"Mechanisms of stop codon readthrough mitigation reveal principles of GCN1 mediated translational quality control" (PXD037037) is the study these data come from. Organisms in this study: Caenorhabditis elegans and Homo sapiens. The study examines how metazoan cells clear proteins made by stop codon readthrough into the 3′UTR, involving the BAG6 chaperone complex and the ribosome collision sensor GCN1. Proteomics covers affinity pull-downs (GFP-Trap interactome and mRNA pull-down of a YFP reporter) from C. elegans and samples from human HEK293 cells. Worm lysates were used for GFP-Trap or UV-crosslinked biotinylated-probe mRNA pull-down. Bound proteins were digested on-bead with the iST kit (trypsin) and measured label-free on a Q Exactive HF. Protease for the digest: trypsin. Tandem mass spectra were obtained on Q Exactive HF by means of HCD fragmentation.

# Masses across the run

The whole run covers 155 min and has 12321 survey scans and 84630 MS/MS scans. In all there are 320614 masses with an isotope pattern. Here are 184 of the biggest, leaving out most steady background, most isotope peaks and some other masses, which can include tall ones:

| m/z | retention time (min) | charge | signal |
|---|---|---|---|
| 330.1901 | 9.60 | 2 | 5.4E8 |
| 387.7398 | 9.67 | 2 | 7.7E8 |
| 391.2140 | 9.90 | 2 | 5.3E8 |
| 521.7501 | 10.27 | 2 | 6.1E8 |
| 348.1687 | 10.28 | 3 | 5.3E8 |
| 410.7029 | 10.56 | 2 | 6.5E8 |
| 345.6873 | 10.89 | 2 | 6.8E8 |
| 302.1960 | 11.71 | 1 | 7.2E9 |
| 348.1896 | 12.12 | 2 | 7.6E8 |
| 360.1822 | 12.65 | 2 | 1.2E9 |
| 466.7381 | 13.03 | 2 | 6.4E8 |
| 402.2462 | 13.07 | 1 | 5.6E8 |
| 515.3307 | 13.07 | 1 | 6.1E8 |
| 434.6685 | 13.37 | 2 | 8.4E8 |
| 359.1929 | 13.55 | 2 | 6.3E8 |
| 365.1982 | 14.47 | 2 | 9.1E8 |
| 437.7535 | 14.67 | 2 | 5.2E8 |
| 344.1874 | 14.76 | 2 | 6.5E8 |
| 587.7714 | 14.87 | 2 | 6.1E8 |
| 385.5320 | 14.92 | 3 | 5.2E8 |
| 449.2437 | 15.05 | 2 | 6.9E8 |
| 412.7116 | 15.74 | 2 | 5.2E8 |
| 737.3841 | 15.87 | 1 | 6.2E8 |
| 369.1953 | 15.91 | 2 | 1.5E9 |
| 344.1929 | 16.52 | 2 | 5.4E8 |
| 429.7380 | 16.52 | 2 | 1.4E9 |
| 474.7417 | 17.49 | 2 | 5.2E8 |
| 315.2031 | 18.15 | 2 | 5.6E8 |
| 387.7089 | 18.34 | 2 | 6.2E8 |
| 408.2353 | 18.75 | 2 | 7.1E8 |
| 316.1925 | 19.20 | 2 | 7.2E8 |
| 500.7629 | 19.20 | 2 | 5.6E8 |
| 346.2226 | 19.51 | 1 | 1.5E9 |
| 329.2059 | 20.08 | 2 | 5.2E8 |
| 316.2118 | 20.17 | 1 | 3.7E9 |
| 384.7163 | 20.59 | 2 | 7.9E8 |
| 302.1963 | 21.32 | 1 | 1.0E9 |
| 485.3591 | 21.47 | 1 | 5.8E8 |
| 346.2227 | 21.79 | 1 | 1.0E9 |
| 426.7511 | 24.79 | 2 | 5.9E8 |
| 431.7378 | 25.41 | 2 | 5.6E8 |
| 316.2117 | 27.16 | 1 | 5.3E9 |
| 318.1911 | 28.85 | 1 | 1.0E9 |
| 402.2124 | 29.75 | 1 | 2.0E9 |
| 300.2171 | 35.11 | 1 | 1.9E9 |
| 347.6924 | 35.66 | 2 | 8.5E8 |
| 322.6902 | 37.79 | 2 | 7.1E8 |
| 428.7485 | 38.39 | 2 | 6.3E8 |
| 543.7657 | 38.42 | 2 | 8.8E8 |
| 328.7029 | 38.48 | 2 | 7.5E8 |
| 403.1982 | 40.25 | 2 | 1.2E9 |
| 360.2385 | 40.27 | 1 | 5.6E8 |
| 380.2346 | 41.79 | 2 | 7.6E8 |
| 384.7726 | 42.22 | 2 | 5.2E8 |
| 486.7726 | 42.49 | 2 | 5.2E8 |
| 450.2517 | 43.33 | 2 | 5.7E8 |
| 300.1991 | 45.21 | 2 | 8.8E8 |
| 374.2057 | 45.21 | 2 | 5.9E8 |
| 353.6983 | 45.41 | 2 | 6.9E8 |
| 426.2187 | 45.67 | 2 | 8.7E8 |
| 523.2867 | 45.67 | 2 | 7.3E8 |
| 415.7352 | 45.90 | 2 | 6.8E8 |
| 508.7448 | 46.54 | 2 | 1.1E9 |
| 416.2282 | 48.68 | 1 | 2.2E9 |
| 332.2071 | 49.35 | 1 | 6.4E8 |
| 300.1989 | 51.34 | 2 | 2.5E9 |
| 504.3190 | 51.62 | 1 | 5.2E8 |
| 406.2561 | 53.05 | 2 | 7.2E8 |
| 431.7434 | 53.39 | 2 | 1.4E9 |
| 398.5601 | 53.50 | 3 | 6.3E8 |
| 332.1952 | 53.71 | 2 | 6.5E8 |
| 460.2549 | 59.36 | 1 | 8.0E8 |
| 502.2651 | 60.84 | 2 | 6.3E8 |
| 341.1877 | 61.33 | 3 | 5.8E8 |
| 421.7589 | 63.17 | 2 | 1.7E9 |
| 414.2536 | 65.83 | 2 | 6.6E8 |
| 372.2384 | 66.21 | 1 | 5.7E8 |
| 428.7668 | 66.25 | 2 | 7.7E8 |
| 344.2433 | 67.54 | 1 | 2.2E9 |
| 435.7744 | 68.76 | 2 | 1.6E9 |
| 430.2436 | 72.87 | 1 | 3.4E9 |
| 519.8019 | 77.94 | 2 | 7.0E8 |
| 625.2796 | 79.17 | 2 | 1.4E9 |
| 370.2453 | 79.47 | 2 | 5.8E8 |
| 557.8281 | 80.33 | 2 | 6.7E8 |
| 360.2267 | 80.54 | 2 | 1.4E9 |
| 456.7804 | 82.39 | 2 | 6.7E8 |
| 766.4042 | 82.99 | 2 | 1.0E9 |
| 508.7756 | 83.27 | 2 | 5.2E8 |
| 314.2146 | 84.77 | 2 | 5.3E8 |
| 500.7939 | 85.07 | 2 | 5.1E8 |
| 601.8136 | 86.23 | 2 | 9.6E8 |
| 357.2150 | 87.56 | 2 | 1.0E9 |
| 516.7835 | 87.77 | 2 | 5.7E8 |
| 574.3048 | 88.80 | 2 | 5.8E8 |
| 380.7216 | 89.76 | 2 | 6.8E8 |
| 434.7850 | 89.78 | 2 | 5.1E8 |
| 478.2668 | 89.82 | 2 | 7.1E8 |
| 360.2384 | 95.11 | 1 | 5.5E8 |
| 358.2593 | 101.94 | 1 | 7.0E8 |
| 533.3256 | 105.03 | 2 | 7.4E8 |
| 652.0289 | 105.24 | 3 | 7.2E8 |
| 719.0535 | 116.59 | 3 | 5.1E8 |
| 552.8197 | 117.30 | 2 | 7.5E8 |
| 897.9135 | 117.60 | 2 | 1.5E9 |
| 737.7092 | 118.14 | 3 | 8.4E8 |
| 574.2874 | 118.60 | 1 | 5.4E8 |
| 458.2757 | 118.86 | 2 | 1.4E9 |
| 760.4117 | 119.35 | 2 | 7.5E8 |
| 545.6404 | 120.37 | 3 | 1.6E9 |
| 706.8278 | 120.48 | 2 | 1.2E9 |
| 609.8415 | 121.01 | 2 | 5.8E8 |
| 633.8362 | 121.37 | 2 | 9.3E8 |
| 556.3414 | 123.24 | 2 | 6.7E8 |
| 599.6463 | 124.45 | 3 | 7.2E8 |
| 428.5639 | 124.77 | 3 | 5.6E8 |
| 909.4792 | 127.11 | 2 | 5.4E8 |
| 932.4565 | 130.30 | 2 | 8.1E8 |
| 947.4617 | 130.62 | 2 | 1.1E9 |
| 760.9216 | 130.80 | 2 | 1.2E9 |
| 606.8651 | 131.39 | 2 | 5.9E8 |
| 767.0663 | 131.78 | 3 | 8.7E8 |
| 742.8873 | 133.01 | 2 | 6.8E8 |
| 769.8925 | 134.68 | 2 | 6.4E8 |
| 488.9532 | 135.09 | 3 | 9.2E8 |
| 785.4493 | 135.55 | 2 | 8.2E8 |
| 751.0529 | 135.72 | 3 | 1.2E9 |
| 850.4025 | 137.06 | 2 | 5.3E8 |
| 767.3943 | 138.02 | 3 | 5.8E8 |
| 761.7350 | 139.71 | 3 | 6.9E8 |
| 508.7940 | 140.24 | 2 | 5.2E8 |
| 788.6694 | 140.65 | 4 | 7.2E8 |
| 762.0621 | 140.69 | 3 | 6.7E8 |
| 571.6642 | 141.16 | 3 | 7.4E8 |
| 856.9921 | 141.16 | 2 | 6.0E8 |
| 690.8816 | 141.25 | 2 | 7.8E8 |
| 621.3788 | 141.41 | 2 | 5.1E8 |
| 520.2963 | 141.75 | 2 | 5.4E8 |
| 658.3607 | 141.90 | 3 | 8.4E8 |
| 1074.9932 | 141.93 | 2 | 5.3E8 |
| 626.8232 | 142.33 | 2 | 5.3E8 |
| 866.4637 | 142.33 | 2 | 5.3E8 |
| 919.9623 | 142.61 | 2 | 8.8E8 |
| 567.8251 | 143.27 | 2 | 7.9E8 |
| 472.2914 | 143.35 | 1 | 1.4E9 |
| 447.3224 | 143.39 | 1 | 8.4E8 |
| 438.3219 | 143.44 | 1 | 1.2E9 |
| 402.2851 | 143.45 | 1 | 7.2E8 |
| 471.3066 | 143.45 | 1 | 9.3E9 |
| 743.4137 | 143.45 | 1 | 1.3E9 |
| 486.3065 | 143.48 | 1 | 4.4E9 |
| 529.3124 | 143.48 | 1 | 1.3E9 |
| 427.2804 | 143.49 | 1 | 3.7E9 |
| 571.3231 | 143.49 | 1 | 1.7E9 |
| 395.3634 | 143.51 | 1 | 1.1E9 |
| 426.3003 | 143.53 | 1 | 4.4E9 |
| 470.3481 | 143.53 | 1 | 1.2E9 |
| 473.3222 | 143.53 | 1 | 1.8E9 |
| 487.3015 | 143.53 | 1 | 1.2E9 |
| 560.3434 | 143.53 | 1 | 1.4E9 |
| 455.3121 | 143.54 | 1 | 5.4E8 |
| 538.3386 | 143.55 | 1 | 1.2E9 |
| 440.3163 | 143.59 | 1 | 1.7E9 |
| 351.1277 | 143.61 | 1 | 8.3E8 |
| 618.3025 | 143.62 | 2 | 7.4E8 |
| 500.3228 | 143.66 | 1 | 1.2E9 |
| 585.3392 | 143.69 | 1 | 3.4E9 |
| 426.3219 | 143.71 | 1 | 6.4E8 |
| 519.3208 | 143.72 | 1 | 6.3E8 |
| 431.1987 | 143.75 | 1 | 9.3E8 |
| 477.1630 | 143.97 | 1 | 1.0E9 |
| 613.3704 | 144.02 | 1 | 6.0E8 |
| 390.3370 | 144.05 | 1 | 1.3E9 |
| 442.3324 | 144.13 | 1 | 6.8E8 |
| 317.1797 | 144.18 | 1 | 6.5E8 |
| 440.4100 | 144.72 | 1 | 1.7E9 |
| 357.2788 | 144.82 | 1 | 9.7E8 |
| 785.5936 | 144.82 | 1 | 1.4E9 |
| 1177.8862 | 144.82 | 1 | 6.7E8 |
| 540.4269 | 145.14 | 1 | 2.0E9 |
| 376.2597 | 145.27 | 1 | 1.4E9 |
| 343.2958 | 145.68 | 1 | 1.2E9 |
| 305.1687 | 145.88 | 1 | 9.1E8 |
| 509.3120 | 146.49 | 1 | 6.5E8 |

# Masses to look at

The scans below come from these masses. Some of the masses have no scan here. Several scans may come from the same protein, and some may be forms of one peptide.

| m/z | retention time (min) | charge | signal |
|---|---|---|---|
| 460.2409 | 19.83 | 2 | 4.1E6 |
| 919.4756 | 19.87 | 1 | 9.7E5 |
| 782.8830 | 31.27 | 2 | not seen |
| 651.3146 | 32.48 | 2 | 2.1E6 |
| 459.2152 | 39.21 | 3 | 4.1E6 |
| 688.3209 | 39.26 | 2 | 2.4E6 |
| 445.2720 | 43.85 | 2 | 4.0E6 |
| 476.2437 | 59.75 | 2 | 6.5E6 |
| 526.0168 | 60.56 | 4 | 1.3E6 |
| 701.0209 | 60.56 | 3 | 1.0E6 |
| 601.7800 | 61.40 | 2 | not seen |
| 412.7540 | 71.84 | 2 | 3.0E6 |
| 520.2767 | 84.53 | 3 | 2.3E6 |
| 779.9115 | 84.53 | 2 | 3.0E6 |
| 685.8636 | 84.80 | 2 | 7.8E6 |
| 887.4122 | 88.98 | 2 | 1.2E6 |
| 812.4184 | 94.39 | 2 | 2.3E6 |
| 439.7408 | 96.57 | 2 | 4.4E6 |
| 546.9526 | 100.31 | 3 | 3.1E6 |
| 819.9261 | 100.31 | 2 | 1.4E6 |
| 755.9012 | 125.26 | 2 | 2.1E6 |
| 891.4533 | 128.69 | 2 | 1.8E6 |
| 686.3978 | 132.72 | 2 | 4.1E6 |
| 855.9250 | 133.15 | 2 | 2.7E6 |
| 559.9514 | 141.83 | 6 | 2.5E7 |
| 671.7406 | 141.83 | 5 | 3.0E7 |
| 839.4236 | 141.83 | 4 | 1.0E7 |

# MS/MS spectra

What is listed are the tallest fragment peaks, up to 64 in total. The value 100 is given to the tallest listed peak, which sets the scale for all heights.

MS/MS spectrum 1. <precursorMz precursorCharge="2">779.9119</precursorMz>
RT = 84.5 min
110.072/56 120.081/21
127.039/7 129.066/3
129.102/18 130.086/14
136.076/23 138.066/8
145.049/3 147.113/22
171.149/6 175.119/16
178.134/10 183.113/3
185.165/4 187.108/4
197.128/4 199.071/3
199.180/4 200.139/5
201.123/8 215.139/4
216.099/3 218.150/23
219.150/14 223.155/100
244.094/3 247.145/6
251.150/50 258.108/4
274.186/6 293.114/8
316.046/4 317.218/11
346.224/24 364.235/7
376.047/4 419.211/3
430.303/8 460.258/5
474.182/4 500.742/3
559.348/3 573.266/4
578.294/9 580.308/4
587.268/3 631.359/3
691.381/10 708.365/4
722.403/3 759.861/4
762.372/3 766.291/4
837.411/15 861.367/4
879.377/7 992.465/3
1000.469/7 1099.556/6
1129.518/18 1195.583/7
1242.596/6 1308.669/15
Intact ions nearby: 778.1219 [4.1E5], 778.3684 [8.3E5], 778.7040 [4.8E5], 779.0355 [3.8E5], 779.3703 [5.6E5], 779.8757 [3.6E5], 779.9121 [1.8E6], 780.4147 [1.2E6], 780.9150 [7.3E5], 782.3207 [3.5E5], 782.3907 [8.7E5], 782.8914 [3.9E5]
Peptide call: HILSEQEYEIVAK
Match confidence: 99%
What each peak is: imm. H at 110.072; y_1-H2O at 129.102; y_1-NH3 at 130.086; imm. Y at 136.076; y_1 at 147.113; y_2-H2O at 200.139; y_2-NH3 at 201.123; y_2 at 218.150; a_2 at 223.155; b_2 at 251.150; internal-EQ at 258.108; internal-EY at 293.114; y_3 at 317.218; b_3-H2O at 346.224; b_3 at 364.235; b_7++ at 419.211; y_4 at 430.303; internal-SEQE at 474.182; b_8++ at 500.742; y_5 at 559.348; b_5 at 580.308; b_6 at 708.365; y_6 at 722.403; b_7 at 837.411; b_8 at 1000.469; b_9 at 1129.518; y_10 at 1195.583; b_10 at 1242.596; y_11 at 1308.669

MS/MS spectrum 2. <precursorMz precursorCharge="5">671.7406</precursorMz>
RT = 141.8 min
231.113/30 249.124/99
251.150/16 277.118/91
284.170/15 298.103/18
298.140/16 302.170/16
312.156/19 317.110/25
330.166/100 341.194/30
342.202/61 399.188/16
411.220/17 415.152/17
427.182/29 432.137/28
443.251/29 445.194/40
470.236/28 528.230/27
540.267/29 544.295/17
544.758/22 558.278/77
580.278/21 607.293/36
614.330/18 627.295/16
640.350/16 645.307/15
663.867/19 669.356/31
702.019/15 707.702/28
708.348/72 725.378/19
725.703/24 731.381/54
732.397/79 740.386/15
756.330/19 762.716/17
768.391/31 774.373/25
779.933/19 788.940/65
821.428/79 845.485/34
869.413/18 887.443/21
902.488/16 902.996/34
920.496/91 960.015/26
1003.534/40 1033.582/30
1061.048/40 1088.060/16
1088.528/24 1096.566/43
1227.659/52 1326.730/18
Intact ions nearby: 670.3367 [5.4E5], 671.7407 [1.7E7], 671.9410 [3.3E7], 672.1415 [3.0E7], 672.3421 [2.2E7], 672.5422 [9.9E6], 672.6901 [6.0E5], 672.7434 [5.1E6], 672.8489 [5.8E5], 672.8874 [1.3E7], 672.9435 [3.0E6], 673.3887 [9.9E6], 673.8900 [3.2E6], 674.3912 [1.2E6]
Peptide call: TDIIDLSEFEADSNDILHVGHIVLTHEGHK
Match confidence: 99%
What each peak is: internal-EF-CO at 249.124; internal-LH at 251.150; internal-EF at 277.118; y_2 at 284.170; a_3 at 302.170; b_3-H2O at 312.156; internal-DSN at 317.110; b_3 at 330.166; y_3 at 341.194; internal-DII at 342.202; y_7++ at 411.220; internal-DSND at 432.137; b_4 at 443.251; internal-DLSE at 445.194; y_4 at 470.236; b_5-H2O at 540.267; b_5 at 558.278; y_5 at 607.293; y_11++ at 614.330; y_17+++ at 640.350; y_12++ at 663.867; y_18+++ at 669.356; y_19+++ at 707.702; y_6 at 708.348; y_20+++ at 731.381; y_13++ at 732.397; b_7-H2O at 740.386; y_14-H2O++ at 779.933; y_14++ at 788.940; y_7 at 821.428; y_15++ at 845.485; b_8 at 887.443; y_8-H2O at 902.488; y_16++ at 902.996; y_8 at 920.496; y_17++ at 960.015; y_18++ at 1003.534; y_9 at 1033.582; y_19++ at 1061.048; y_20-NH3++ at 1088.060; y_20++ at 1096.566; y_11 at 1227.659; y_12 at 1326.730

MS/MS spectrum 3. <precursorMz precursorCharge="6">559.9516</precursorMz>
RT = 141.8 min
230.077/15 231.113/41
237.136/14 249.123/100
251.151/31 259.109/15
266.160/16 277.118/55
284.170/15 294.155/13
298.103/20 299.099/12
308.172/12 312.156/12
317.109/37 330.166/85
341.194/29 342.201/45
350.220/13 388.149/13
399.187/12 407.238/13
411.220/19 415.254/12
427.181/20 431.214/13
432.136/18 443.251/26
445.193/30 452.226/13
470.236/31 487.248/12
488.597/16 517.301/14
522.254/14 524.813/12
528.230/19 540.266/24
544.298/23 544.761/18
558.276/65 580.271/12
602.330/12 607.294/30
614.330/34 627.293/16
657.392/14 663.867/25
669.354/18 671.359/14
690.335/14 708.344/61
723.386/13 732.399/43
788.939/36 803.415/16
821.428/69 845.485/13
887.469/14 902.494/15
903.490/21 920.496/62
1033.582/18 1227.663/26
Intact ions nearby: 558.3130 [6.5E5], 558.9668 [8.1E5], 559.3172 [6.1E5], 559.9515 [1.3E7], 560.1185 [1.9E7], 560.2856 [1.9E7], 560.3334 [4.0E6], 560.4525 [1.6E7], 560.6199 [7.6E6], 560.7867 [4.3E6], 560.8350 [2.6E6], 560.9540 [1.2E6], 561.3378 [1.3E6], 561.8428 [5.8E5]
The same neutral mass as scan 2, at another charge and at about the same time. Shared peaks include scan 2's y_9, y_11, y_11++, y_12++, y_13++, y_14++, y_15++ and y_18+++.
Peptide call: TDIIDLSEFEADSNDILHVGHIVLTHEGHK
Match confidence: 99%
What each peak is: internal-ND at 230.077; internal-HV at 237.136; internal-EF-CO at 249.123; internal-LH at 251.151; internal-EF-H2O at 259.109; y_2-H2O at 266.160; internal-EF at 277.118; y_2 at 284.170; internal-HVG at 294.155; internal-DSN-H2O at 299.099; internal-GHI at 308.172; b_3-H2O at 312.156; internal-DSN at 317.109; b_3 at 330.166; y_3 at 341.194; internal-DII at 342.201; internal-LHV at 350.220; internal-ADSN at 388.149; internal-LHVG at 407.238; y_7++ at 411.220; a_4 at 415.254; internal-HVGH at 431.214; internal-DSND at 432.136; b_4 at 443.251; internal-DLSE at 445.193; y_4-H2O at 452.226; y_4 at 470.236; y_13+++ at 488.597; b_5-H2O at 540.266; b_5 at 558.276; y_16+++ at 602.330; y_5 at 607.294; y_11++ at 614.330; y_12++ at 663.867; y_18+++ at 669.354; b_6 at 671.359; y_6-H2O at 690.335; y_6 at 708.344; y_13-H2O++ at 723.386; y_13++ at 732.399; y_14++ at 788.939; y_7-H2O at 803.415; y_7 at 821.428; y_15++ at 845.485; y_8-H2O at 902.494; y_8 at 920.496; y_9 at 1033.582; y_11 at 1227.663

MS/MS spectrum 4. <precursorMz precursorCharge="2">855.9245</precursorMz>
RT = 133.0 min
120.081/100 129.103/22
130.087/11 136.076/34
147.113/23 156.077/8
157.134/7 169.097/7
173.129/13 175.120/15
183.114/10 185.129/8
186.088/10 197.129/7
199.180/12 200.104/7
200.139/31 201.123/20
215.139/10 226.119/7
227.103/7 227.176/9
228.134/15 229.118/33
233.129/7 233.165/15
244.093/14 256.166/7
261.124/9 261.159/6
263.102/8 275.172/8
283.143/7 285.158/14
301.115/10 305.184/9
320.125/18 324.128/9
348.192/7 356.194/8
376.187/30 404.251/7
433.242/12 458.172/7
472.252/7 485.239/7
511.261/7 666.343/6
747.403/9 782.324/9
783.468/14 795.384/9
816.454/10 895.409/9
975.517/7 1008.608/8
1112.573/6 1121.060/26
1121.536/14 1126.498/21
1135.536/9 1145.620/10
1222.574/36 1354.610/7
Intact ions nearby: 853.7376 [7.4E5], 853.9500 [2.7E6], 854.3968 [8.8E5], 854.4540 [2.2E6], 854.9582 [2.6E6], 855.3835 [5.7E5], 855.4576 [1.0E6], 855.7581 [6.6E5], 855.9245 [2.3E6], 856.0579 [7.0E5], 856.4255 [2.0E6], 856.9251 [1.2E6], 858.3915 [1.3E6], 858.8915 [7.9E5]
Peptide call: IDFISC(+57.02)DLNSLQSAK
Match confidence: 99%
What each peak is: imm. F at 120.081; y_1-H2O at 129.103; y_1-NH3 at 130.087; y_1 at 147.113; y_2-H2O at 200.139; a_2 at 201.123; b_2 at 229.118; y_3 at 305.184; a_3 at 348.192; b_3 at 376.187; y_4 at 433.242; y_7 at 747.403; y_9 at 975.517; y_10 at 1135.536; y_11 at 1222.574

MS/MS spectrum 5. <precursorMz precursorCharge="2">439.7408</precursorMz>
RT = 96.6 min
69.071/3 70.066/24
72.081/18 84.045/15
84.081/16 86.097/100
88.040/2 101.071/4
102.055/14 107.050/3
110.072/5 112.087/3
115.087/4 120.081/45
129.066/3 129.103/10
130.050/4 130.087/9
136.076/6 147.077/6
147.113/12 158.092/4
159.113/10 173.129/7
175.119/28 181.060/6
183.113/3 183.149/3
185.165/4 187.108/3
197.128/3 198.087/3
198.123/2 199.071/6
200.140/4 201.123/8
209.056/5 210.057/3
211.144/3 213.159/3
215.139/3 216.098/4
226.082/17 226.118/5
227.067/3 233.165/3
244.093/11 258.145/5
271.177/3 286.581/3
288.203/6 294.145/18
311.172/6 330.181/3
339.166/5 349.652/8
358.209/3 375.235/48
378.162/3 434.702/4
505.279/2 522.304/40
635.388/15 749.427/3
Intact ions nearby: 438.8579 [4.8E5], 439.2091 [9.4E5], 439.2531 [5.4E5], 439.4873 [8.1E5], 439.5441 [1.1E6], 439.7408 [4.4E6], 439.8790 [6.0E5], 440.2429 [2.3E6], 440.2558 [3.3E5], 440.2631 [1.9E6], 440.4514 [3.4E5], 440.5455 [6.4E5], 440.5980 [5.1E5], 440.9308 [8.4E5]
Peptide call: ENLFSLR
Match confidence: 99%
What each peak is: imm. E-H2O at 84.045; imm. L/I at 86.097; a_1 at 102.055; imm. R-NH3 at 112.087; imm. F at 120.081; y_1-NH3 at 158.092; internal-SL-CO at 173.129; y_1 at 175.119; internal-SL-H2O at 183.113; internal-SL at 201.123; a_2 at 216.098; b_2-H2O at 226.082; b_2-NH3 at 227.067; b_2 at 244.093; y_2-NH3 at 271.177; y_2 at 288.203; b_3-H2O at 339.166; y_3-NH3 at 358.209; y_3 at 375.235; y_4-NH3 at 505.279; y_4 at 522.304; y_5 at 635.388; y_6 at 749.427

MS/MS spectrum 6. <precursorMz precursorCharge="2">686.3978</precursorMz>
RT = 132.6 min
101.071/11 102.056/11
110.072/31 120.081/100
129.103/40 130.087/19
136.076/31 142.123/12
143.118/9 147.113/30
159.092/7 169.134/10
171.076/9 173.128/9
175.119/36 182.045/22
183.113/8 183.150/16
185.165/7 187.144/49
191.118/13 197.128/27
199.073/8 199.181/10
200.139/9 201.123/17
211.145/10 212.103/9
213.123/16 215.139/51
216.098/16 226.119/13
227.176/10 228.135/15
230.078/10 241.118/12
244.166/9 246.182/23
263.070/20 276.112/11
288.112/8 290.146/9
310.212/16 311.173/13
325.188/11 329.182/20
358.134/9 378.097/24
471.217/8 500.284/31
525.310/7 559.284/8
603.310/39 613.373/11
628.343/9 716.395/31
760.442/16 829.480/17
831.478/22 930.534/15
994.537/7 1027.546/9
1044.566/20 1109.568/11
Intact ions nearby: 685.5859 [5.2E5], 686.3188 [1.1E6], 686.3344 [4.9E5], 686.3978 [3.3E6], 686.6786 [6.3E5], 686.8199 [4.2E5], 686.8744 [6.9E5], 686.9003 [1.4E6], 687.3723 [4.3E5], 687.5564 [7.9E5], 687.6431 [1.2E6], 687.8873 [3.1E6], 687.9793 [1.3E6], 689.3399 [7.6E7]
Peptide call: LTINTLLGNADVK
Match confidence: 99%
What each peak is: y_1-H2O at 129.103; y_1-NH3 at 130.087; y_1 at 147.113; a_2 at 187.144; b_2-H2O at 197.128; b_2 at 215.139; y_2 at 246.182; b_3-H2O at 310.212; internal-TIN-H2O at 311.173; internal-TIN at 329.182; internal-GNAD at 358.134; y_6 at 603.310; y_7 at 716.395; y_8 at 829.480; y_9 at 930.534; y_10-NH3 at 1027.546; y_10 at 1044.566

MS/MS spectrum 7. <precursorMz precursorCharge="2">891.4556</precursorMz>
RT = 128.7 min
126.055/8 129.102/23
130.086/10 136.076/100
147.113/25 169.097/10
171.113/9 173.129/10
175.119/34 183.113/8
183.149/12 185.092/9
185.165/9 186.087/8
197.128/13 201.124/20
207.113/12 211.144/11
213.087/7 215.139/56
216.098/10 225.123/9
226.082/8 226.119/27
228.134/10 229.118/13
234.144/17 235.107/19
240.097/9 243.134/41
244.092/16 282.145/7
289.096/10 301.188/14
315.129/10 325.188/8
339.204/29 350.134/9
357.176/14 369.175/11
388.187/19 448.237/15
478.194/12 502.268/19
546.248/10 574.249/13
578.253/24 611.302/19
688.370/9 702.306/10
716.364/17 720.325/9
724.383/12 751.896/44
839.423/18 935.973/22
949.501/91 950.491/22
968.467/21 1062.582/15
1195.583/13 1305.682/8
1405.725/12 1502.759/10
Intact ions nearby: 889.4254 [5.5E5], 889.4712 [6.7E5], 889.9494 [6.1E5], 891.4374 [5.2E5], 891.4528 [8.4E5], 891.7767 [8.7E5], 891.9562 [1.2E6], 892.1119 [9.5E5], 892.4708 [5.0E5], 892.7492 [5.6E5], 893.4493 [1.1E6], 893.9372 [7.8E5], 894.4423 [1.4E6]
Peptide call: EIYANEIPQLYVDSK
Match confidence: 99%
What each peak is: y_1-H2O at 129.102; y_1-NH3 at 130.086; imm. Y at 136.076; y_1 at 147.113; internal-IP-CO at 183.149; internal-AN at 186.087; internal-YA-CO at 207.113; internal-IP at 211.144; a_2 at 215.139; internal-NE-CO at 216.098; b_2-H2O at 225.123; internal-NE-H2O at 226.082; internal-PQ at 226.119; y_2 at 234.144; internal-YA at 235.107; b_2 at 243.134; internal-NE at 244.092; internal-ANE at 315.129; internal-IPQ at 339.204; internal-NEI at 357.176; b_3-H2O at 388.187; y_4 at 448.237; internal-YANE at 478.194; internal-PQLY at 502.268; b_5-NH3 at 574.249; y_5 at 611.302; b_6-H2O at 702.306; internal-PQLYVD at 716.364; b_6 at 720.325; y_6 at 724.383; y_8 at 949.501; y_9 at 1062.582; y_11 at 1305.682

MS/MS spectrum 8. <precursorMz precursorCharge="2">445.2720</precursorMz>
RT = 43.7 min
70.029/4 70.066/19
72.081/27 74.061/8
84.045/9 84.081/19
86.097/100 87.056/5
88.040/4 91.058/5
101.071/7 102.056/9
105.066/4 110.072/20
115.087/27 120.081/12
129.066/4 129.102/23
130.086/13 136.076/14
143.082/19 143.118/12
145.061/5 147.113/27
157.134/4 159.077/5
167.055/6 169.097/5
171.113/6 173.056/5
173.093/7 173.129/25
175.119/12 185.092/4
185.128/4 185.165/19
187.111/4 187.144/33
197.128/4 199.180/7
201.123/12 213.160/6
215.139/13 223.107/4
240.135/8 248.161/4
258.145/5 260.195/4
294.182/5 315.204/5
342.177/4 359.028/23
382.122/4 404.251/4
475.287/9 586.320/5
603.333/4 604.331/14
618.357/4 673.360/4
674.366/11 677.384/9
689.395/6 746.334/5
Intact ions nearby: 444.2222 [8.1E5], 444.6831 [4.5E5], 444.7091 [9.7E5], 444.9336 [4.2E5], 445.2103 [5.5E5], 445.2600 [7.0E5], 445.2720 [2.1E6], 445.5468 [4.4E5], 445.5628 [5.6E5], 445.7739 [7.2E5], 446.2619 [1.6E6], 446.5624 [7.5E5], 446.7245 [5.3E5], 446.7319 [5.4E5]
Peptide call: IVAGLSTTK
Match confidence: 90%
What each peak is: imm. V at 72.081; imm. T at 74.061; imm. K-NH3 at 84.081; imm. L/I at 86.097; y_1-H2O at 129.102; y_1-NH3 at 130.086; y_1 at 147.113; a_2 at 185.165; b_2 at 213.160; internal-GLS-H2O at 240.135; y_2 at 248.161; internal-GLS at 258.145; y_7 at 677.384

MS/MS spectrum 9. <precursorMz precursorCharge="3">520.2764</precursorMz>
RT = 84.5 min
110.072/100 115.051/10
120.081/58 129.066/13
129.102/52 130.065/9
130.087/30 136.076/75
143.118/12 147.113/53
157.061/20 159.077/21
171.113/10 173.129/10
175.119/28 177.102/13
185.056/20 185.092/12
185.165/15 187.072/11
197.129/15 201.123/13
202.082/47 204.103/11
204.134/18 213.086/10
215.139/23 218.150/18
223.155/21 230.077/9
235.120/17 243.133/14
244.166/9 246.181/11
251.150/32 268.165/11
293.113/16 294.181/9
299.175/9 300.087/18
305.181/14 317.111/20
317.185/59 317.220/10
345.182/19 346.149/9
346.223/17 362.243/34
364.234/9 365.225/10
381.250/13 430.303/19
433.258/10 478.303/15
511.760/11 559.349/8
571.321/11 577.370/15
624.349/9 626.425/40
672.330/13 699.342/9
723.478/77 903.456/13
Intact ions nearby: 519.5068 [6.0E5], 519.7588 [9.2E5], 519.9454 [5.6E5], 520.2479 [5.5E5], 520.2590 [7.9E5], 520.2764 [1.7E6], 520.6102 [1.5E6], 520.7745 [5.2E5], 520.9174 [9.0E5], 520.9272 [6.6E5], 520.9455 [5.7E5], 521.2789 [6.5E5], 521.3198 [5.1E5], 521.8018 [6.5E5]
Same neutral mass as scan 1, at another charge and at about the same time. The peaks in common include scan 1's b_2, b_3, y_1, y_2, y_3, y_4 and y_5.
Peptide call: HILSEQEYEIVAK
Match confidence: 99%
What each peak is: imm. H at 110.072; y_1-H2O at 129.102; y_1-NH3 at 130.087; imm. Y at 136.076; y_1 at 147.113; y_2-NH3 at 201.123; y_2 at 218.150; a_2 at 223.155; b_2 at 251.150; y_3 at 317.220; b_3-H2O at 346.223; b_3 at 364.234; y_4 at 430.303; b_4-H2O at 433.258; y_5 at 559.349

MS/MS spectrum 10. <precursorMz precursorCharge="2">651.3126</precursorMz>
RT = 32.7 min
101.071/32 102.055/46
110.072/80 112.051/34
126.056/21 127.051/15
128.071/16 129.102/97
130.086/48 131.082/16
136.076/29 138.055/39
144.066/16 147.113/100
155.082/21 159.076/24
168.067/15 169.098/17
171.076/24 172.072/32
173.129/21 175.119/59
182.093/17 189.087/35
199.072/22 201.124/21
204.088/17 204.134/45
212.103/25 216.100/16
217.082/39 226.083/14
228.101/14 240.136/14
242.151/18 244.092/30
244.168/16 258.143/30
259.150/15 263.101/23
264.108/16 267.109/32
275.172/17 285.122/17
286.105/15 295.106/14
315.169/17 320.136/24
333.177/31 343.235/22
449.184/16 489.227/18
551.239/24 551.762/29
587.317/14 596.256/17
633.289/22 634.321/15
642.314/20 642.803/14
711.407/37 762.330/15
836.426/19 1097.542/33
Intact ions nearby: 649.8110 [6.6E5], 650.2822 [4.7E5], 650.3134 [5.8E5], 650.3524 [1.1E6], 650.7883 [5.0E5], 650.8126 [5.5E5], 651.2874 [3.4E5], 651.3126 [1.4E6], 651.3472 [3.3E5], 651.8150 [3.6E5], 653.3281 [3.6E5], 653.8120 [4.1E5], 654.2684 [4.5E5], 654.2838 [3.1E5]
Peptide call: QAHEFLENEGK
Match confidence: 99%
What each peak is: a_1 at 101.071; imm. E at 102.055; imm. H at 110.072; y_1-H2O at 129.102; y_1-NH3 at 130.086; y_1 at 147.113; b_2-H2O at 182.093; y_2 at 204.134; y_3-H2O at 315.169; b_3-NH3 at 320.136; y_3 at 333.177; y_9++ at 551.762; precursor-NH3++ at 642.803

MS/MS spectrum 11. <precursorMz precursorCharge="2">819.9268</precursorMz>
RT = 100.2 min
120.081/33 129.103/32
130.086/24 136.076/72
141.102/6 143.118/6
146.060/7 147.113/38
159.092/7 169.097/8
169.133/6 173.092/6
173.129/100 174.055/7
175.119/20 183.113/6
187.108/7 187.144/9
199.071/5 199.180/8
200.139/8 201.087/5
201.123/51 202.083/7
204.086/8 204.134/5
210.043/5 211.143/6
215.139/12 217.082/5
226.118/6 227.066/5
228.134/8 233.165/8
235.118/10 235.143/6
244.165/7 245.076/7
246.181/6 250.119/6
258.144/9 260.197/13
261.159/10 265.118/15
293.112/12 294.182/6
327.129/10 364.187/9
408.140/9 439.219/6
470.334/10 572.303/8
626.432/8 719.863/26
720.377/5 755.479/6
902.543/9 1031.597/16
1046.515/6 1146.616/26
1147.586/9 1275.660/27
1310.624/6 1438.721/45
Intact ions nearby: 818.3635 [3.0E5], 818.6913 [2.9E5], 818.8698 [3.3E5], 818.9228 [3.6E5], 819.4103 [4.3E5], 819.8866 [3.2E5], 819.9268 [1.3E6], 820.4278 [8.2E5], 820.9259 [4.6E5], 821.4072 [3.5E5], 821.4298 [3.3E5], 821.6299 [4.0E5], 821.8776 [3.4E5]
Peptide call: TVYEDEFERPLLK
Match confidence: 99%
What each peak is: imm. F at 120.081; y_1-H2O at 129.103; y_1-NH3 at 130.086; imm. Y at 136.076; y_1 at 147.113; a_2 at 173.129; b_2-H2O at 183.113; b_2 at 201.123; internal-PL at 211.143; internal-ED-CO at 217.082; internal-ED-H2O at 227.066; internal-ED at 245.076; y_2 at 260.197; internal-YE-CO at 265.118; internal-YE at 293.112; b_3 at 364.187; internal-YED at 408.140; y_4 at 470.334; y_5 at 626.432; y_11++ at 719.863; y_6 at 755.479; y_7 at 902.543; y_8 at 1031.597; y_9 at 1146.616; y_10 at 1275.660; y_11 at 1438.721

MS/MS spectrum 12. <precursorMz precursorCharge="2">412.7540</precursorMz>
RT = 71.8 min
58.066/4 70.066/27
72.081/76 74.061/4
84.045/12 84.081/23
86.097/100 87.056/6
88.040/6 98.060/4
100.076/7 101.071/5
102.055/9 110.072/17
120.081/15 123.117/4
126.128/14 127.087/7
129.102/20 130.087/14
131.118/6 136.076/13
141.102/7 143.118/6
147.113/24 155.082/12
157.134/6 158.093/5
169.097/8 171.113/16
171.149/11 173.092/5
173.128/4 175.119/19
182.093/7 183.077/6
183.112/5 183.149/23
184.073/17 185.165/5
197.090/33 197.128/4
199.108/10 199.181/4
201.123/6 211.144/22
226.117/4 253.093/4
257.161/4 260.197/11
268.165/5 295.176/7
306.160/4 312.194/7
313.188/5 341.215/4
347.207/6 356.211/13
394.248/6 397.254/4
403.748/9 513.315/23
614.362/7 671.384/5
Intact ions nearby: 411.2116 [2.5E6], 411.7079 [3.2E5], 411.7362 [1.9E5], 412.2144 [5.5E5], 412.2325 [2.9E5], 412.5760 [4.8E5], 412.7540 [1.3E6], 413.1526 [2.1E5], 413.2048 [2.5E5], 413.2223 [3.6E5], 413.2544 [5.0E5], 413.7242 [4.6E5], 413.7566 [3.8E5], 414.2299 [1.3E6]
Peptide call: none found

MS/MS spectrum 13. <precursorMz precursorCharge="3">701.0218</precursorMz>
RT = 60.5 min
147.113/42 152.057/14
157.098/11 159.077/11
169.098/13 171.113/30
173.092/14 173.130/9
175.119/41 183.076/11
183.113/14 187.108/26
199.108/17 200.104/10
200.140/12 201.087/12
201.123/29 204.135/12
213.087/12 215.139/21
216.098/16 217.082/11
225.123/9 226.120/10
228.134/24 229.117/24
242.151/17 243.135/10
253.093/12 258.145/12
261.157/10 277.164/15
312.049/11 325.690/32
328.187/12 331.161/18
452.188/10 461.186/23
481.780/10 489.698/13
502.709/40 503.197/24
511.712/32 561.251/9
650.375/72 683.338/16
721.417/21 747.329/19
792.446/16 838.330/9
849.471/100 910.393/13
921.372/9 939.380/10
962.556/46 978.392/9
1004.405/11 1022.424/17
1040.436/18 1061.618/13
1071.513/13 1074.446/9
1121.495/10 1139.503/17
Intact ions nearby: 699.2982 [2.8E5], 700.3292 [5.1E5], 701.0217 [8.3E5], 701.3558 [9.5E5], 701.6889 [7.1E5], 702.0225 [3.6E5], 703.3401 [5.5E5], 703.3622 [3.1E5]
Peptide call: TPASHDDNTTVLGAAPHQIR
Match confidence: 99%
What each peak is: internal-AS at 159.077; internal-PA at 169.098; a_2 at 171.113; internal-TV-CO at 173.130; y_1 at 175.119; internal-TV-H2O at 183.113; b_2 at 199.108; internal-GAA at 200.104; internal-TV at 201.123; internal-NT at 216.098; a_3 at 242.151; internal-HD at 253.093; y_4++ at 277.164; y_5++ at 325.690; b_9-H2O++ at 461.186; y_9++ at 481.780; b_10-H2O++ at 511.712; b_11-H2O++ at 561.251; y_5 at 650.375; y_6 at 721.417; y_7 at 792.446; b_8 at 838.330; y_8 at 849.471; b_9-H2O at 921.372; b_9 at 939.380; y_9 at 962.556; b_10-H2O at 1022.424; b_10 at 1040.436; y_10 at 1061.618; b_11-H2O at 1121.495; b_11 at 1139.503

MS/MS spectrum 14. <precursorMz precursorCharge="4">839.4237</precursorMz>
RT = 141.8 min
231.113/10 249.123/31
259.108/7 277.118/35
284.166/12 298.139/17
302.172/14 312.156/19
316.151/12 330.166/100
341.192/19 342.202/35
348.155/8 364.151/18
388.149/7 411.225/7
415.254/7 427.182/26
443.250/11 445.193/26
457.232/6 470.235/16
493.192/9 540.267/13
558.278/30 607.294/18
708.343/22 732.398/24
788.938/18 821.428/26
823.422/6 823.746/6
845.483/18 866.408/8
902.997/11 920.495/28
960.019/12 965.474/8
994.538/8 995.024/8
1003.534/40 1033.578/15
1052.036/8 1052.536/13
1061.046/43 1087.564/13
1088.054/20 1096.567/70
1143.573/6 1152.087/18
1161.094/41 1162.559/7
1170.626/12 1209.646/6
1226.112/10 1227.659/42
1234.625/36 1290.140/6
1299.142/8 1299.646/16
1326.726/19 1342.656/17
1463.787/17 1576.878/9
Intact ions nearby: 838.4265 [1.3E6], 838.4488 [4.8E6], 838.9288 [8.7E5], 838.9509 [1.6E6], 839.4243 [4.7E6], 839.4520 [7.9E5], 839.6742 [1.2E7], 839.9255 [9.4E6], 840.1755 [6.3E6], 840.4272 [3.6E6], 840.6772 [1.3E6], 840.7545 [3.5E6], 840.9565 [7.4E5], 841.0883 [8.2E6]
Same neutral mass as scan 3, at another charge and at about the same time. Recurring here: scan 3's y_6, y_7, y_8, y_9, y_11, y_13++, y_14++ and y_15++.
Peptide call: TDIIDLSEFEADSNDILHVGHIVLTHEGHK
Match confidence: 99%
What each peak is: internal-EF-CO at 249.123; internal-EF-H2O at 259.108; internal-EF at 277.118; internal-DLS-H2O at 298.139; a_3 at 302.172; b_3-H2O at 312.156; internal-DLS at 316.151; b_3 at 330.166; y_3 at 341.192; internal-DII at 342.202; internal-FEA at 348.155; internal-SEF at 364.151; internal-ADSN at 388.149; a_4 at 415.254; b_4 at 443.250; internal-DLSE at 445.193; internal-DIID at 457.232; y_4 at 470.235; internal-SEFE at 493.192; b_5-H2O at 540.267; b_5 at 558.278; y_5 at 607.294; y_6 at 708.343; y_13++ at 732.398; y_14++ at 788.938; y_7 at 821.428; y_22+++ at 823.422; y_15++ at 845.483; y_16++ at 902.997; y_8 at 920.495; y_17++ at 960.019; y_18-H2O++ at 994.538; y_18-NH3++ at 995.024; y_18++ at 1003.534; y_9 at 1033.578; y_19-H2O++ at 1052.036; y_19-NH3++ at 1052.536; y_19++ at 1061.046; y_20-H2O++ at 1087.564; y_20-NH3++ at 1088.054; y_20++ at 1096.567; y_21-H2O++ at 1152.087; y_21++ at 1161.094; y_10 at 1170.626; y_11-H2O at 1209.646; y_22-NH3++ at 1226.112; y_11 at 1227.659; y_22++ at 1234.625; y_23-H2O++ at 1290.140; y_23++ at 1299.142; y_23++ M+1 at 1299.646; y_12 at 1326.726; y_24++ at 1342.656; y_13 at 1463.787; y_14 at 1576.878

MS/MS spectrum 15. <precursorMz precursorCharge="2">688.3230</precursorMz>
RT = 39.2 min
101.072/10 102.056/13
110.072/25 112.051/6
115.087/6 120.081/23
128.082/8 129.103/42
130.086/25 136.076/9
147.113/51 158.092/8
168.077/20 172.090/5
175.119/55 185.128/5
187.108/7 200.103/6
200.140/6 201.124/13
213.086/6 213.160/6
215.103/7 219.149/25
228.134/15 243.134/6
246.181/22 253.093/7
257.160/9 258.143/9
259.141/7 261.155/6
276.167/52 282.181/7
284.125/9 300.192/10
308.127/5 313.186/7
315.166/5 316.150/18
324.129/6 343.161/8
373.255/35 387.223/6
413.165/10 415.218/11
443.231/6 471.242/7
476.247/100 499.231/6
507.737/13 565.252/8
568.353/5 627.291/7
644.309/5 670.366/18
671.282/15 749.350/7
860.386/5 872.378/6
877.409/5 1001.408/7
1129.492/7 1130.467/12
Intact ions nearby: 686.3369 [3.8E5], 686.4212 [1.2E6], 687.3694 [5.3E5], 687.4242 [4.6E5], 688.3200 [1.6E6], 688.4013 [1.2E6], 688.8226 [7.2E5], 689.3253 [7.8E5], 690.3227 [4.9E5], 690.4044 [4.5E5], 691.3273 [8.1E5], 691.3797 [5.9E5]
Peptide call: FVDHQNMEEVK
Match confidence: 99%
What each peak is: imm. Q at 101.072; imm. E at 102.056; imm. H at 110.072; imm. F at 120.081; y_1-H2O at 129.103; y_1-NH3 at 130.086; y_1 at 147.113; a_2 at 219.149; y_2 at 246.181; b_4 at 499.231; y_8++ at 507.737; y_9++ at 565.252; b_5 at 627.291; y_6 at 749.350; y_7-NH3 at 860.386; b_7 at 872.378; y_7 at 877.409; b_8 at 1001.408; y_9 at 1129.492; b_9 at 1130.467

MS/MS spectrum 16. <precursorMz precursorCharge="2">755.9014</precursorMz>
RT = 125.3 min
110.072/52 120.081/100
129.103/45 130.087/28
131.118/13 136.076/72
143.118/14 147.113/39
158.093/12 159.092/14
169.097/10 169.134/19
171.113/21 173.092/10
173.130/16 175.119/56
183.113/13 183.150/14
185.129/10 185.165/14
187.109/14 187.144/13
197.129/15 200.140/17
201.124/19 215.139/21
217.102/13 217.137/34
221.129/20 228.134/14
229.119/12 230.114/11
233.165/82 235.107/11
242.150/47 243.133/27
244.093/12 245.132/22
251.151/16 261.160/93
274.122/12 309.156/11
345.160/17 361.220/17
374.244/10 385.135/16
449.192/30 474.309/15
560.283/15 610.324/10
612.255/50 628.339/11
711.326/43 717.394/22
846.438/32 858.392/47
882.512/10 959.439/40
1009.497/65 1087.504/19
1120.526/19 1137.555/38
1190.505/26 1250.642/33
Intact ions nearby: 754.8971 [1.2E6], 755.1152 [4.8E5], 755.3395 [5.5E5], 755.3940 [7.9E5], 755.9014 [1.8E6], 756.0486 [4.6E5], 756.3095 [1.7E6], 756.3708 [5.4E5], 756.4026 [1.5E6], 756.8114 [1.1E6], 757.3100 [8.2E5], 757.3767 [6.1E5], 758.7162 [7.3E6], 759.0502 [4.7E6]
Peptide call: IFLQYENELSVR
Match confidence: 99%
What each peak is: imm. F at 120.081; imm. Y at 136.076; y_1-NH3 at 158.093; internal-SV-H2O at 169.097; internal-LS-CO at 173.130; y_1 at 175.119; internal-LS-H2O at 183.113; internal-SV at 187.109; internal-LS at 201.124; internal-EL-CO at 215.139; a_2 at 233.165; internal-LQ at 242.150; internal-EL at 243.133; internal-EN at 244.093; b_2 at 261.160; y_3 at 361.220; b_3 at 374.244; y_4 at 474.309; y_9-H2O++ at 560.283; y_6 at 717.394; y_7 at 846.438; y_8 at 1009.497; y_9-NH3 at 1120.526; y_9 at 1137.555; y_10 at 1250.642

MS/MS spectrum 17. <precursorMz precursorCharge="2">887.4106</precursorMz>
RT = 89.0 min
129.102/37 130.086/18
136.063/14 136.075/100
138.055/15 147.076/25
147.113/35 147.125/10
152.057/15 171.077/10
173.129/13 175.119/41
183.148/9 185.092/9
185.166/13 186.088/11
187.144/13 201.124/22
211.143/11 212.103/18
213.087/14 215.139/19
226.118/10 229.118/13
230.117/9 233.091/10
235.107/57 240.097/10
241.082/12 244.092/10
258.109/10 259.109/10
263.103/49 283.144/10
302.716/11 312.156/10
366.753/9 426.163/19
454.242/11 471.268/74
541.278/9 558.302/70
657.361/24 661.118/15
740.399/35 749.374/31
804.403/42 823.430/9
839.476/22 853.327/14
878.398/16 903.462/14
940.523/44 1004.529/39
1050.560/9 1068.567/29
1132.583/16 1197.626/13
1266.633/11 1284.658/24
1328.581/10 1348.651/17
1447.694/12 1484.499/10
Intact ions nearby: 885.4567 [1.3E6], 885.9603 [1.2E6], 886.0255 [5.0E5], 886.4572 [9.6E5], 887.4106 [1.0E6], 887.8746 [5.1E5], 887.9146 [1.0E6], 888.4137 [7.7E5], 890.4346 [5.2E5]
Peptide call: DFYSEQTVM(+15.99)VSPAQR
Match confidence: 99%
What each peak is: imm. Y at 136.075; internal-TV-CO at 173.129; y_1 at 175.119; internal-SP at 185.092; internal-TV at 201.124; a_2 at 235.107; internal-EQ-H2O at 240.097; internal-EQ at 258.109; b_2 at 263.103; b_3 at 426.163; y_4-NH3 at 454.242; y_4 at 471.268; y_5-NH3 at 541.278; y_5 at 558.302; y_6 at 657.361; y_7 at 804.403; y_8-CH4SO at 839.476; b_7-H2O at 853.327; precursor-H2O++ at 878.398; y_8 at 903.462; y_9-CH4SO at 940.523; y_9 at 1004.529; y_10 at 1132.583; y_11-CH4SO at 1197.626; y_12-CH4SO at 1284.658; y_12 at 1348.651

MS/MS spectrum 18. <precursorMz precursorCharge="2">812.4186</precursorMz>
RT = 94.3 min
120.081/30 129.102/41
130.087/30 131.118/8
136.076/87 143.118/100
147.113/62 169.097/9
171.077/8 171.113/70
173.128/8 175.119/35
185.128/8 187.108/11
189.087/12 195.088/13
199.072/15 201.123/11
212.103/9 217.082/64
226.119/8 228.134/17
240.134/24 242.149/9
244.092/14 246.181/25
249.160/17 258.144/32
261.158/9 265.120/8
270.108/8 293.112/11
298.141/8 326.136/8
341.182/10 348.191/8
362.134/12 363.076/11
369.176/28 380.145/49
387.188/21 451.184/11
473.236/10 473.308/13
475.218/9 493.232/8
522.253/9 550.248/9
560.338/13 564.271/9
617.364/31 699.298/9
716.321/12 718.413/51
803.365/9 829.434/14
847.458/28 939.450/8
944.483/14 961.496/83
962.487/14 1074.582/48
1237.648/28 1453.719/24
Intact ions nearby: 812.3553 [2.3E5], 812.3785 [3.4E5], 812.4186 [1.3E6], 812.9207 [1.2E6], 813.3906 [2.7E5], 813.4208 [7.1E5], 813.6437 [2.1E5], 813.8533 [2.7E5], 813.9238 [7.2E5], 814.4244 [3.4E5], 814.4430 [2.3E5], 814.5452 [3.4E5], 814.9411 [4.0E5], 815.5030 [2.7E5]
Peptide call: AVSEYLNETGSNIVK
Match confidence: 99%
What each peak is: y_1-H2O at 129.102; y_1-NH3 at 130.087; imm. Y at 136.076; a_2 at 143.118; y_1 at 147.113; internal-VS-H2O at 169.097; b_2 at 171.113; internal-VS at 187.108; internal-SE-CO at 189.087; internal-SE-H2O at 199.072; internal-SE at 217.082; internal-LN at 228.134; b_3-H2O at 240.134; internal-NE at 244.092; y_2 at 246.181; b_3 at 258.144; internal-EY-CO at 265.120; internal-EY at 293.112; internal-SEY-H2O at 362.134; b_4-H2O at 369.176; internal-SEY at 380.145; b_4 at 387.188; y_4 at 473.308; internal-SEYL at 493.232; a_5 at 522.253; b_5 at 550.248; y_5 at 560.338; y_6 at 617.364; y_7 at 718.413; y_8-H2O at 829.434; y_8 at 847.458; y_9 at 961.496; y_10 at 1074.582; y_11 at 1237.648; y_13 at 1453.719

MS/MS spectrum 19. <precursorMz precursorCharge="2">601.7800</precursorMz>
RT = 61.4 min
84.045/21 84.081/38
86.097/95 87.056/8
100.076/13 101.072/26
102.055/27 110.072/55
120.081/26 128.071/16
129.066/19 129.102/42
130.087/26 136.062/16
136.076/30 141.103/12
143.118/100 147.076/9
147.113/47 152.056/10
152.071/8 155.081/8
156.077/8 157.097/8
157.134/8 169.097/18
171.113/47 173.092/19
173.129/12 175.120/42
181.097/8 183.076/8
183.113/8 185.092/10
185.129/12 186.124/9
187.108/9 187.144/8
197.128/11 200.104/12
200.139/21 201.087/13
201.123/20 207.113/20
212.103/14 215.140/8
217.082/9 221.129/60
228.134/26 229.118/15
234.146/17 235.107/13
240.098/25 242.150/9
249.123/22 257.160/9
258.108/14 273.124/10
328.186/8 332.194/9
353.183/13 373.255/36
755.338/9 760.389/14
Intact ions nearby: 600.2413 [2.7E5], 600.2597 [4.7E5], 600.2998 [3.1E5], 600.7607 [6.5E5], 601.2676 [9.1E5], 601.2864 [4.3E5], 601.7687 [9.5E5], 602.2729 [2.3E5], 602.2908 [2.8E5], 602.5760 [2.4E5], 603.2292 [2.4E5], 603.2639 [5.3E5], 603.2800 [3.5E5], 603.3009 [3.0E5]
Peptide call: TFAQGADAM(+15.99)FK
Match confidence: 90%
What each peak is: imm. Q-NH3 at 84.045; imm. K-NH3 at 84.081; imm. Q at 101.072; imm. F at 120.081; y_1-H2O at 129.102; y_1-NH3 at 130.087; y_1 at 147.113; a_2 at 221.129; b_2 at 249.123; y_7 at 755.338

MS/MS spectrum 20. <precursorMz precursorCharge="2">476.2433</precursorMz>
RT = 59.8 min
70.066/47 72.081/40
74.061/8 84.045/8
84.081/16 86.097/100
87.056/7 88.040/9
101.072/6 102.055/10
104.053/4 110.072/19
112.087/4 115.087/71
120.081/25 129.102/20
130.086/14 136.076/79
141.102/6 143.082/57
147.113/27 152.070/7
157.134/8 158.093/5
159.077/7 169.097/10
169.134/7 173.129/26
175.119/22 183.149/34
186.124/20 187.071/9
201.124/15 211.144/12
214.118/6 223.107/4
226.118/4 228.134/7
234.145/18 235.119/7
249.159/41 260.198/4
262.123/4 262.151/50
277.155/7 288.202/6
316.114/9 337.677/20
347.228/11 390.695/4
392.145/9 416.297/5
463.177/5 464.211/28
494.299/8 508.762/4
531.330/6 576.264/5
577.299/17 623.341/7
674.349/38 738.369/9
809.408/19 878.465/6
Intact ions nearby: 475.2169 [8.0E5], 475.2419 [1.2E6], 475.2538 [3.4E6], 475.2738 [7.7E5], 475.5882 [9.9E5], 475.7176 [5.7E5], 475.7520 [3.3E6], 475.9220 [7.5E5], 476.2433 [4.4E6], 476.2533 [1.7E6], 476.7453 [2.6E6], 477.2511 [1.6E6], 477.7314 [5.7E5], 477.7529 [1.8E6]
Peptide call: AAADEFLSK
Match confidence: 99%
What each peak is: imm. E-H2O at 84.045; imm. K-NH3 at 84.081; imm. L/I at 86.097; imm. D at 88.040; imm. E at 102.055; a_2 at 115.087; imm. F at 120.081; y_1-H2O at 129.102; y_1-NH3 at 130.086; b_2 at 143.082; y_1 at 147.113; a_3 at 186.124; b_3 at 214.118; y_2 at 234.145; internal-ADE at 316.114; y_3 at 347.228; internal-DEF at 392.145; y_4 at 494.299; y_5 at 623.341; y_6 at 738.369; y_7 at 809.408

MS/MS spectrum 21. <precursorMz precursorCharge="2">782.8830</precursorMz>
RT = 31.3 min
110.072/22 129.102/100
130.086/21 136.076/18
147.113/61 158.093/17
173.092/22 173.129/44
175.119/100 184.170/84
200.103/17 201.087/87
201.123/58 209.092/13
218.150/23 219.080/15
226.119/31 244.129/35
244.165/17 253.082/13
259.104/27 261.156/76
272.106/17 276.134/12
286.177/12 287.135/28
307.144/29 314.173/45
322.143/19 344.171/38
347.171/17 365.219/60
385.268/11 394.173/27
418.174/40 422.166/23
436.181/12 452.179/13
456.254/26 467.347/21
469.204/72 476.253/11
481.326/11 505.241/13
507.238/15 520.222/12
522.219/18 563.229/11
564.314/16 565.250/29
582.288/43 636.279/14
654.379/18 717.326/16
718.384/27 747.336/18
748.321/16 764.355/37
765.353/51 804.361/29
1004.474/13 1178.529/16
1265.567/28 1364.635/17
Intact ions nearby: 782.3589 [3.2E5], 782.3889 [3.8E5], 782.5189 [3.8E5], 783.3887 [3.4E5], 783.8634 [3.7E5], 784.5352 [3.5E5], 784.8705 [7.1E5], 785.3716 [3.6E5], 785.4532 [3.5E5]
Peptide call: TVVSSSSLSSSSSGHR
Match confidence: 90%
What each peak is: imm. H at 110.072; y_1-NH3 at 158.093; a_2 at 173.129; y_1 at 175.119; b_2 at 201.123; internal-VVS at 286.177; y_8-NH3++ at 394.173; y_7 at 717.326; y_8 at 804.361; y_10 at 1004.474; y_12 at 1178.529; y_13 at 1265.567; y_14 at 1364.635

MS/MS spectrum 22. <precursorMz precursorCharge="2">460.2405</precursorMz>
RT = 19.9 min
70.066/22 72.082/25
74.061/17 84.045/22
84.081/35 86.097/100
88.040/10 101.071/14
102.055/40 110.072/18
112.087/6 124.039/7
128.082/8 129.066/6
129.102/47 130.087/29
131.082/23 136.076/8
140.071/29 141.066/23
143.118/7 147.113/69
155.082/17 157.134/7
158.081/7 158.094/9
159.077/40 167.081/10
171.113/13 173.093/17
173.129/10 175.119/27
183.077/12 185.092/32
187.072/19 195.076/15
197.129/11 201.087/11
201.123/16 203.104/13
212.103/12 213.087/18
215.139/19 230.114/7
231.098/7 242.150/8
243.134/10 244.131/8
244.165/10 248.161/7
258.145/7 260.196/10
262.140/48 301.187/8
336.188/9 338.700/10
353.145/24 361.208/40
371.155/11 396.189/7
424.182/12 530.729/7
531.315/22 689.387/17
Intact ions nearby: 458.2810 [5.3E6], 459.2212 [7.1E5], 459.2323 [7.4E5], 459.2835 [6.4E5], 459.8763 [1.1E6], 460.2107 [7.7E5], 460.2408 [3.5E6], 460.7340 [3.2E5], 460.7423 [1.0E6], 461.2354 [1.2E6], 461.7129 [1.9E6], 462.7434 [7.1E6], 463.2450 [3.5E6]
Peptide call: ETGTAVVDK
Match confidence: 90%
What each peak is: imm. V at 72.082; imm. T at 74.061; imm. E-H2O at 84.045; imm. K-NH3 at 84.081; imm. D at 88.040; a_1 at 102.055; y_1-H2O at 129.102; y_1-NH3 at 130.087; y_1 at 147.113; a_2 at 203.104; internal-GTA-H2O at 212.103; b_2-H2O at 213.087; internal-GTA at 230.114; b_2 at 231.098; y_2-H2O at 244.131; y_2 at 262.140; y_7-H2O++ at 336.188; y_3 at 361.208; b_4-H2O at 371.155; y_5 at 531.315; y_7 at 689.387

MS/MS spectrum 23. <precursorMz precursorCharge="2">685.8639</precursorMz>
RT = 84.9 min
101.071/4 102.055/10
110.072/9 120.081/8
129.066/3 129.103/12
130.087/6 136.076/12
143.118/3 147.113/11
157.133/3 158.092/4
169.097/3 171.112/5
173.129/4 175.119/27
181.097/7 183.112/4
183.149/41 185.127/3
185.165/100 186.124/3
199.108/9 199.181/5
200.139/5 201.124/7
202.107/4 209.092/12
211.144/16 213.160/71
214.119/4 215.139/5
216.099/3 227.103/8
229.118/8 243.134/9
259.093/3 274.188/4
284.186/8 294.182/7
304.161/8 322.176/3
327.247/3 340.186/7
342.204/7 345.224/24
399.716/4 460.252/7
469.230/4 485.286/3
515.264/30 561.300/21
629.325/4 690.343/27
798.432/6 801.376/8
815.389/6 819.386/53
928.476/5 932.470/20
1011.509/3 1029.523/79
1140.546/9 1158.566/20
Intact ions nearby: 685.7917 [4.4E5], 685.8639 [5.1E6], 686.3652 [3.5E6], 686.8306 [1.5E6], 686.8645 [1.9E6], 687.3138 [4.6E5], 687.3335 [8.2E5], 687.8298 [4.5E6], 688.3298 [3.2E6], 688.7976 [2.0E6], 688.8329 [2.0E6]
Peptide call: LVEPIEETDAVR
Match confidence: 99%
What each peak is: imm. E at 102.055; internal-AV-CO at 143.118; y_1-NH3 at 158.092; internal-AV at 171.112; y_1 at 175.119; internal-PI-CO at 183.149; a_2 at 185.165; internal-EP-CO at 199.108; internal-VE-CO at 201.124; internal-EP-H2O at 209.092; internal-PI at 211.144; b_2 at 213.160; internal-IE-CO at 215.139; internal-EP at 227.103; internal-VE at 229.118; internal-IE at 243.134; internal-EE at 259.093; y_2 at 274.188; internal-EPI-H2O at 322.176; internal-EPI at 340.186; b_3 at 342.204; y_3 at 345.224; y_4 at 460.252; internal-EPIE at 469.230; y_9++ at 515.264; y_5 at 561.300; y_11++ at 629.325; y_6 at 690.343; y_7-H2O at 801.376; y_7 at 819.386; y_8 at 932.470; y_9-H2O at 1011.509; y_9 at 1029.523; y_10-H2O at 1140.546; y_10 at 1158.566

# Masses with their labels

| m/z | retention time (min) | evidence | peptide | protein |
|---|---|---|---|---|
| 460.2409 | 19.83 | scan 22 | ETGTAVVDK | pola-1 |
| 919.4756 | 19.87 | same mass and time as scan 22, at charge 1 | ETGTAVVDK | pola-1 |
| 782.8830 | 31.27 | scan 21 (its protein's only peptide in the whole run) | TVVSSSSLSSSSSGHR | C53B7.2 (rests on one peptide) |
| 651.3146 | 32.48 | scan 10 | QAHEFLENEGK | cpt-6 |
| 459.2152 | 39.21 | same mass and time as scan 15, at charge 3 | FVDHQNMEEVK | dhs-9 |
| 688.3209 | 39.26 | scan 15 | FVDHQNMEEVK | dhs-9 |
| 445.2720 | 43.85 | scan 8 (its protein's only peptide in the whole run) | IVAGLSTTK | lam-3 (rests on one peptide) |
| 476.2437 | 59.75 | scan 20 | AAADEFLSK | DeHydrogenases, Short chain (Q95QH4) |
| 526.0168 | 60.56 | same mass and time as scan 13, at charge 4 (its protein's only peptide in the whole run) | TPASHDDNTTVLGAAPHQIR | atg-7 (rests on one peptide) |
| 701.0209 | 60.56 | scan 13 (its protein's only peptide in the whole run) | TPASHDDNTTVLGAAPHQIR | atg-7 (rests on one peptide) |
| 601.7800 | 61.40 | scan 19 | TFAQGADAM(+15.99)FK | snx-6 |
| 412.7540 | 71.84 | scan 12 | unassigned | - |
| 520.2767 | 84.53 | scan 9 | HILSEQEYEIVAK | cpt-6 |
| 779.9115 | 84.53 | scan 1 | HILSEQEYEIVAK | cpt-6 |
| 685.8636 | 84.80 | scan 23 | LVEPIEETDAVR | pola-1 |
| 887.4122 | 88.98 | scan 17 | DFYSEQTVM(+15.99)VSPAQR | smgl-1 |
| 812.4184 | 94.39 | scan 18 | AVSEYLNETGSNIVK | cul-3 |
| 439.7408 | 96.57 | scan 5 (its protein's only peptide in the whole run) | ENLFSLR | algn-13 (rests on one peptide) |
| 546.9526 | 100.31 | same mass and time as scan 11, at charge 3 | TVYEDEFERPLLK | cul-3 |
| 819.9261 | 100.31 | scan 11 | TVYEDEFERPLLK | cul-3 |
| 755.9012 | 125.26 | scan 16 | IFLQYENELSVR | snx-6 |
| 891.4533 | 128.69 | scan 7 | EIYANEIPQLYVDSK | pola-1 |
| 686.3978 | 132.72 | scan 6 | LTINTLLGNADVK | cul-3 |
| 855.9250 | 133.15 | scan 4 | IDFISC(+57.02)DLNSLQSAK | DeHydrogenases, Short chain (Q95QH4) |
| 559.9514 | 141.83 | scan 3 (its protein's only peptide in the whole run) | TDIIDLSEFEADSNDILHVGHIVLTHEGHK | ttr-34 (rests on one peptide) |
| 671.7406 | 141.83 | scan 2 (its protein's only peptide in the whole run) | TDIIDLSEFEADSNDILHVGHIVLTHEGHK | ttr-34 (rests on one peptide) |
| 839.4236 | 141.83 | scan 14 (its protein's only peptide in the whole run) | TDIIDLSEFEADSNDILHVGHIVLTHEGHK | ttr-34 (rests on one peptide) |

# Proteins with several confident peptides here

- Scans 1, 9 and 10: 2 peptides of Choline/carnitine acyltransferase domain-containing protein (cpt-6, Q23066). These scans cover residues 169-192 of its 746 residues.
- Scans 4 and 20: 2 peptides of DeHydrogenases, Short chain (CELE_F32A5.8, Q95QH4). These scans cover residues 89-112 of its 257 residues.
- Scans 6, 11 and 18: 3 peptides of Cullin-3 (cul-3, Q17391). These scans cover residues 197-209, 322-336 and 552-564 of its 777 residues.
- Scans 7, 22 and 23: 3 peptides of DNA polymerase (pola-1, C7IVS4). These scans cover residues 707-721, 1054-1062 and 1188-1199 of its 1456 residues.
- Scans 16 and 19: 2 peptides of PX domain-containing protein (snx-6, D9PTP5). These scans cover residues 236-247 and 338-348 of its 478 residues.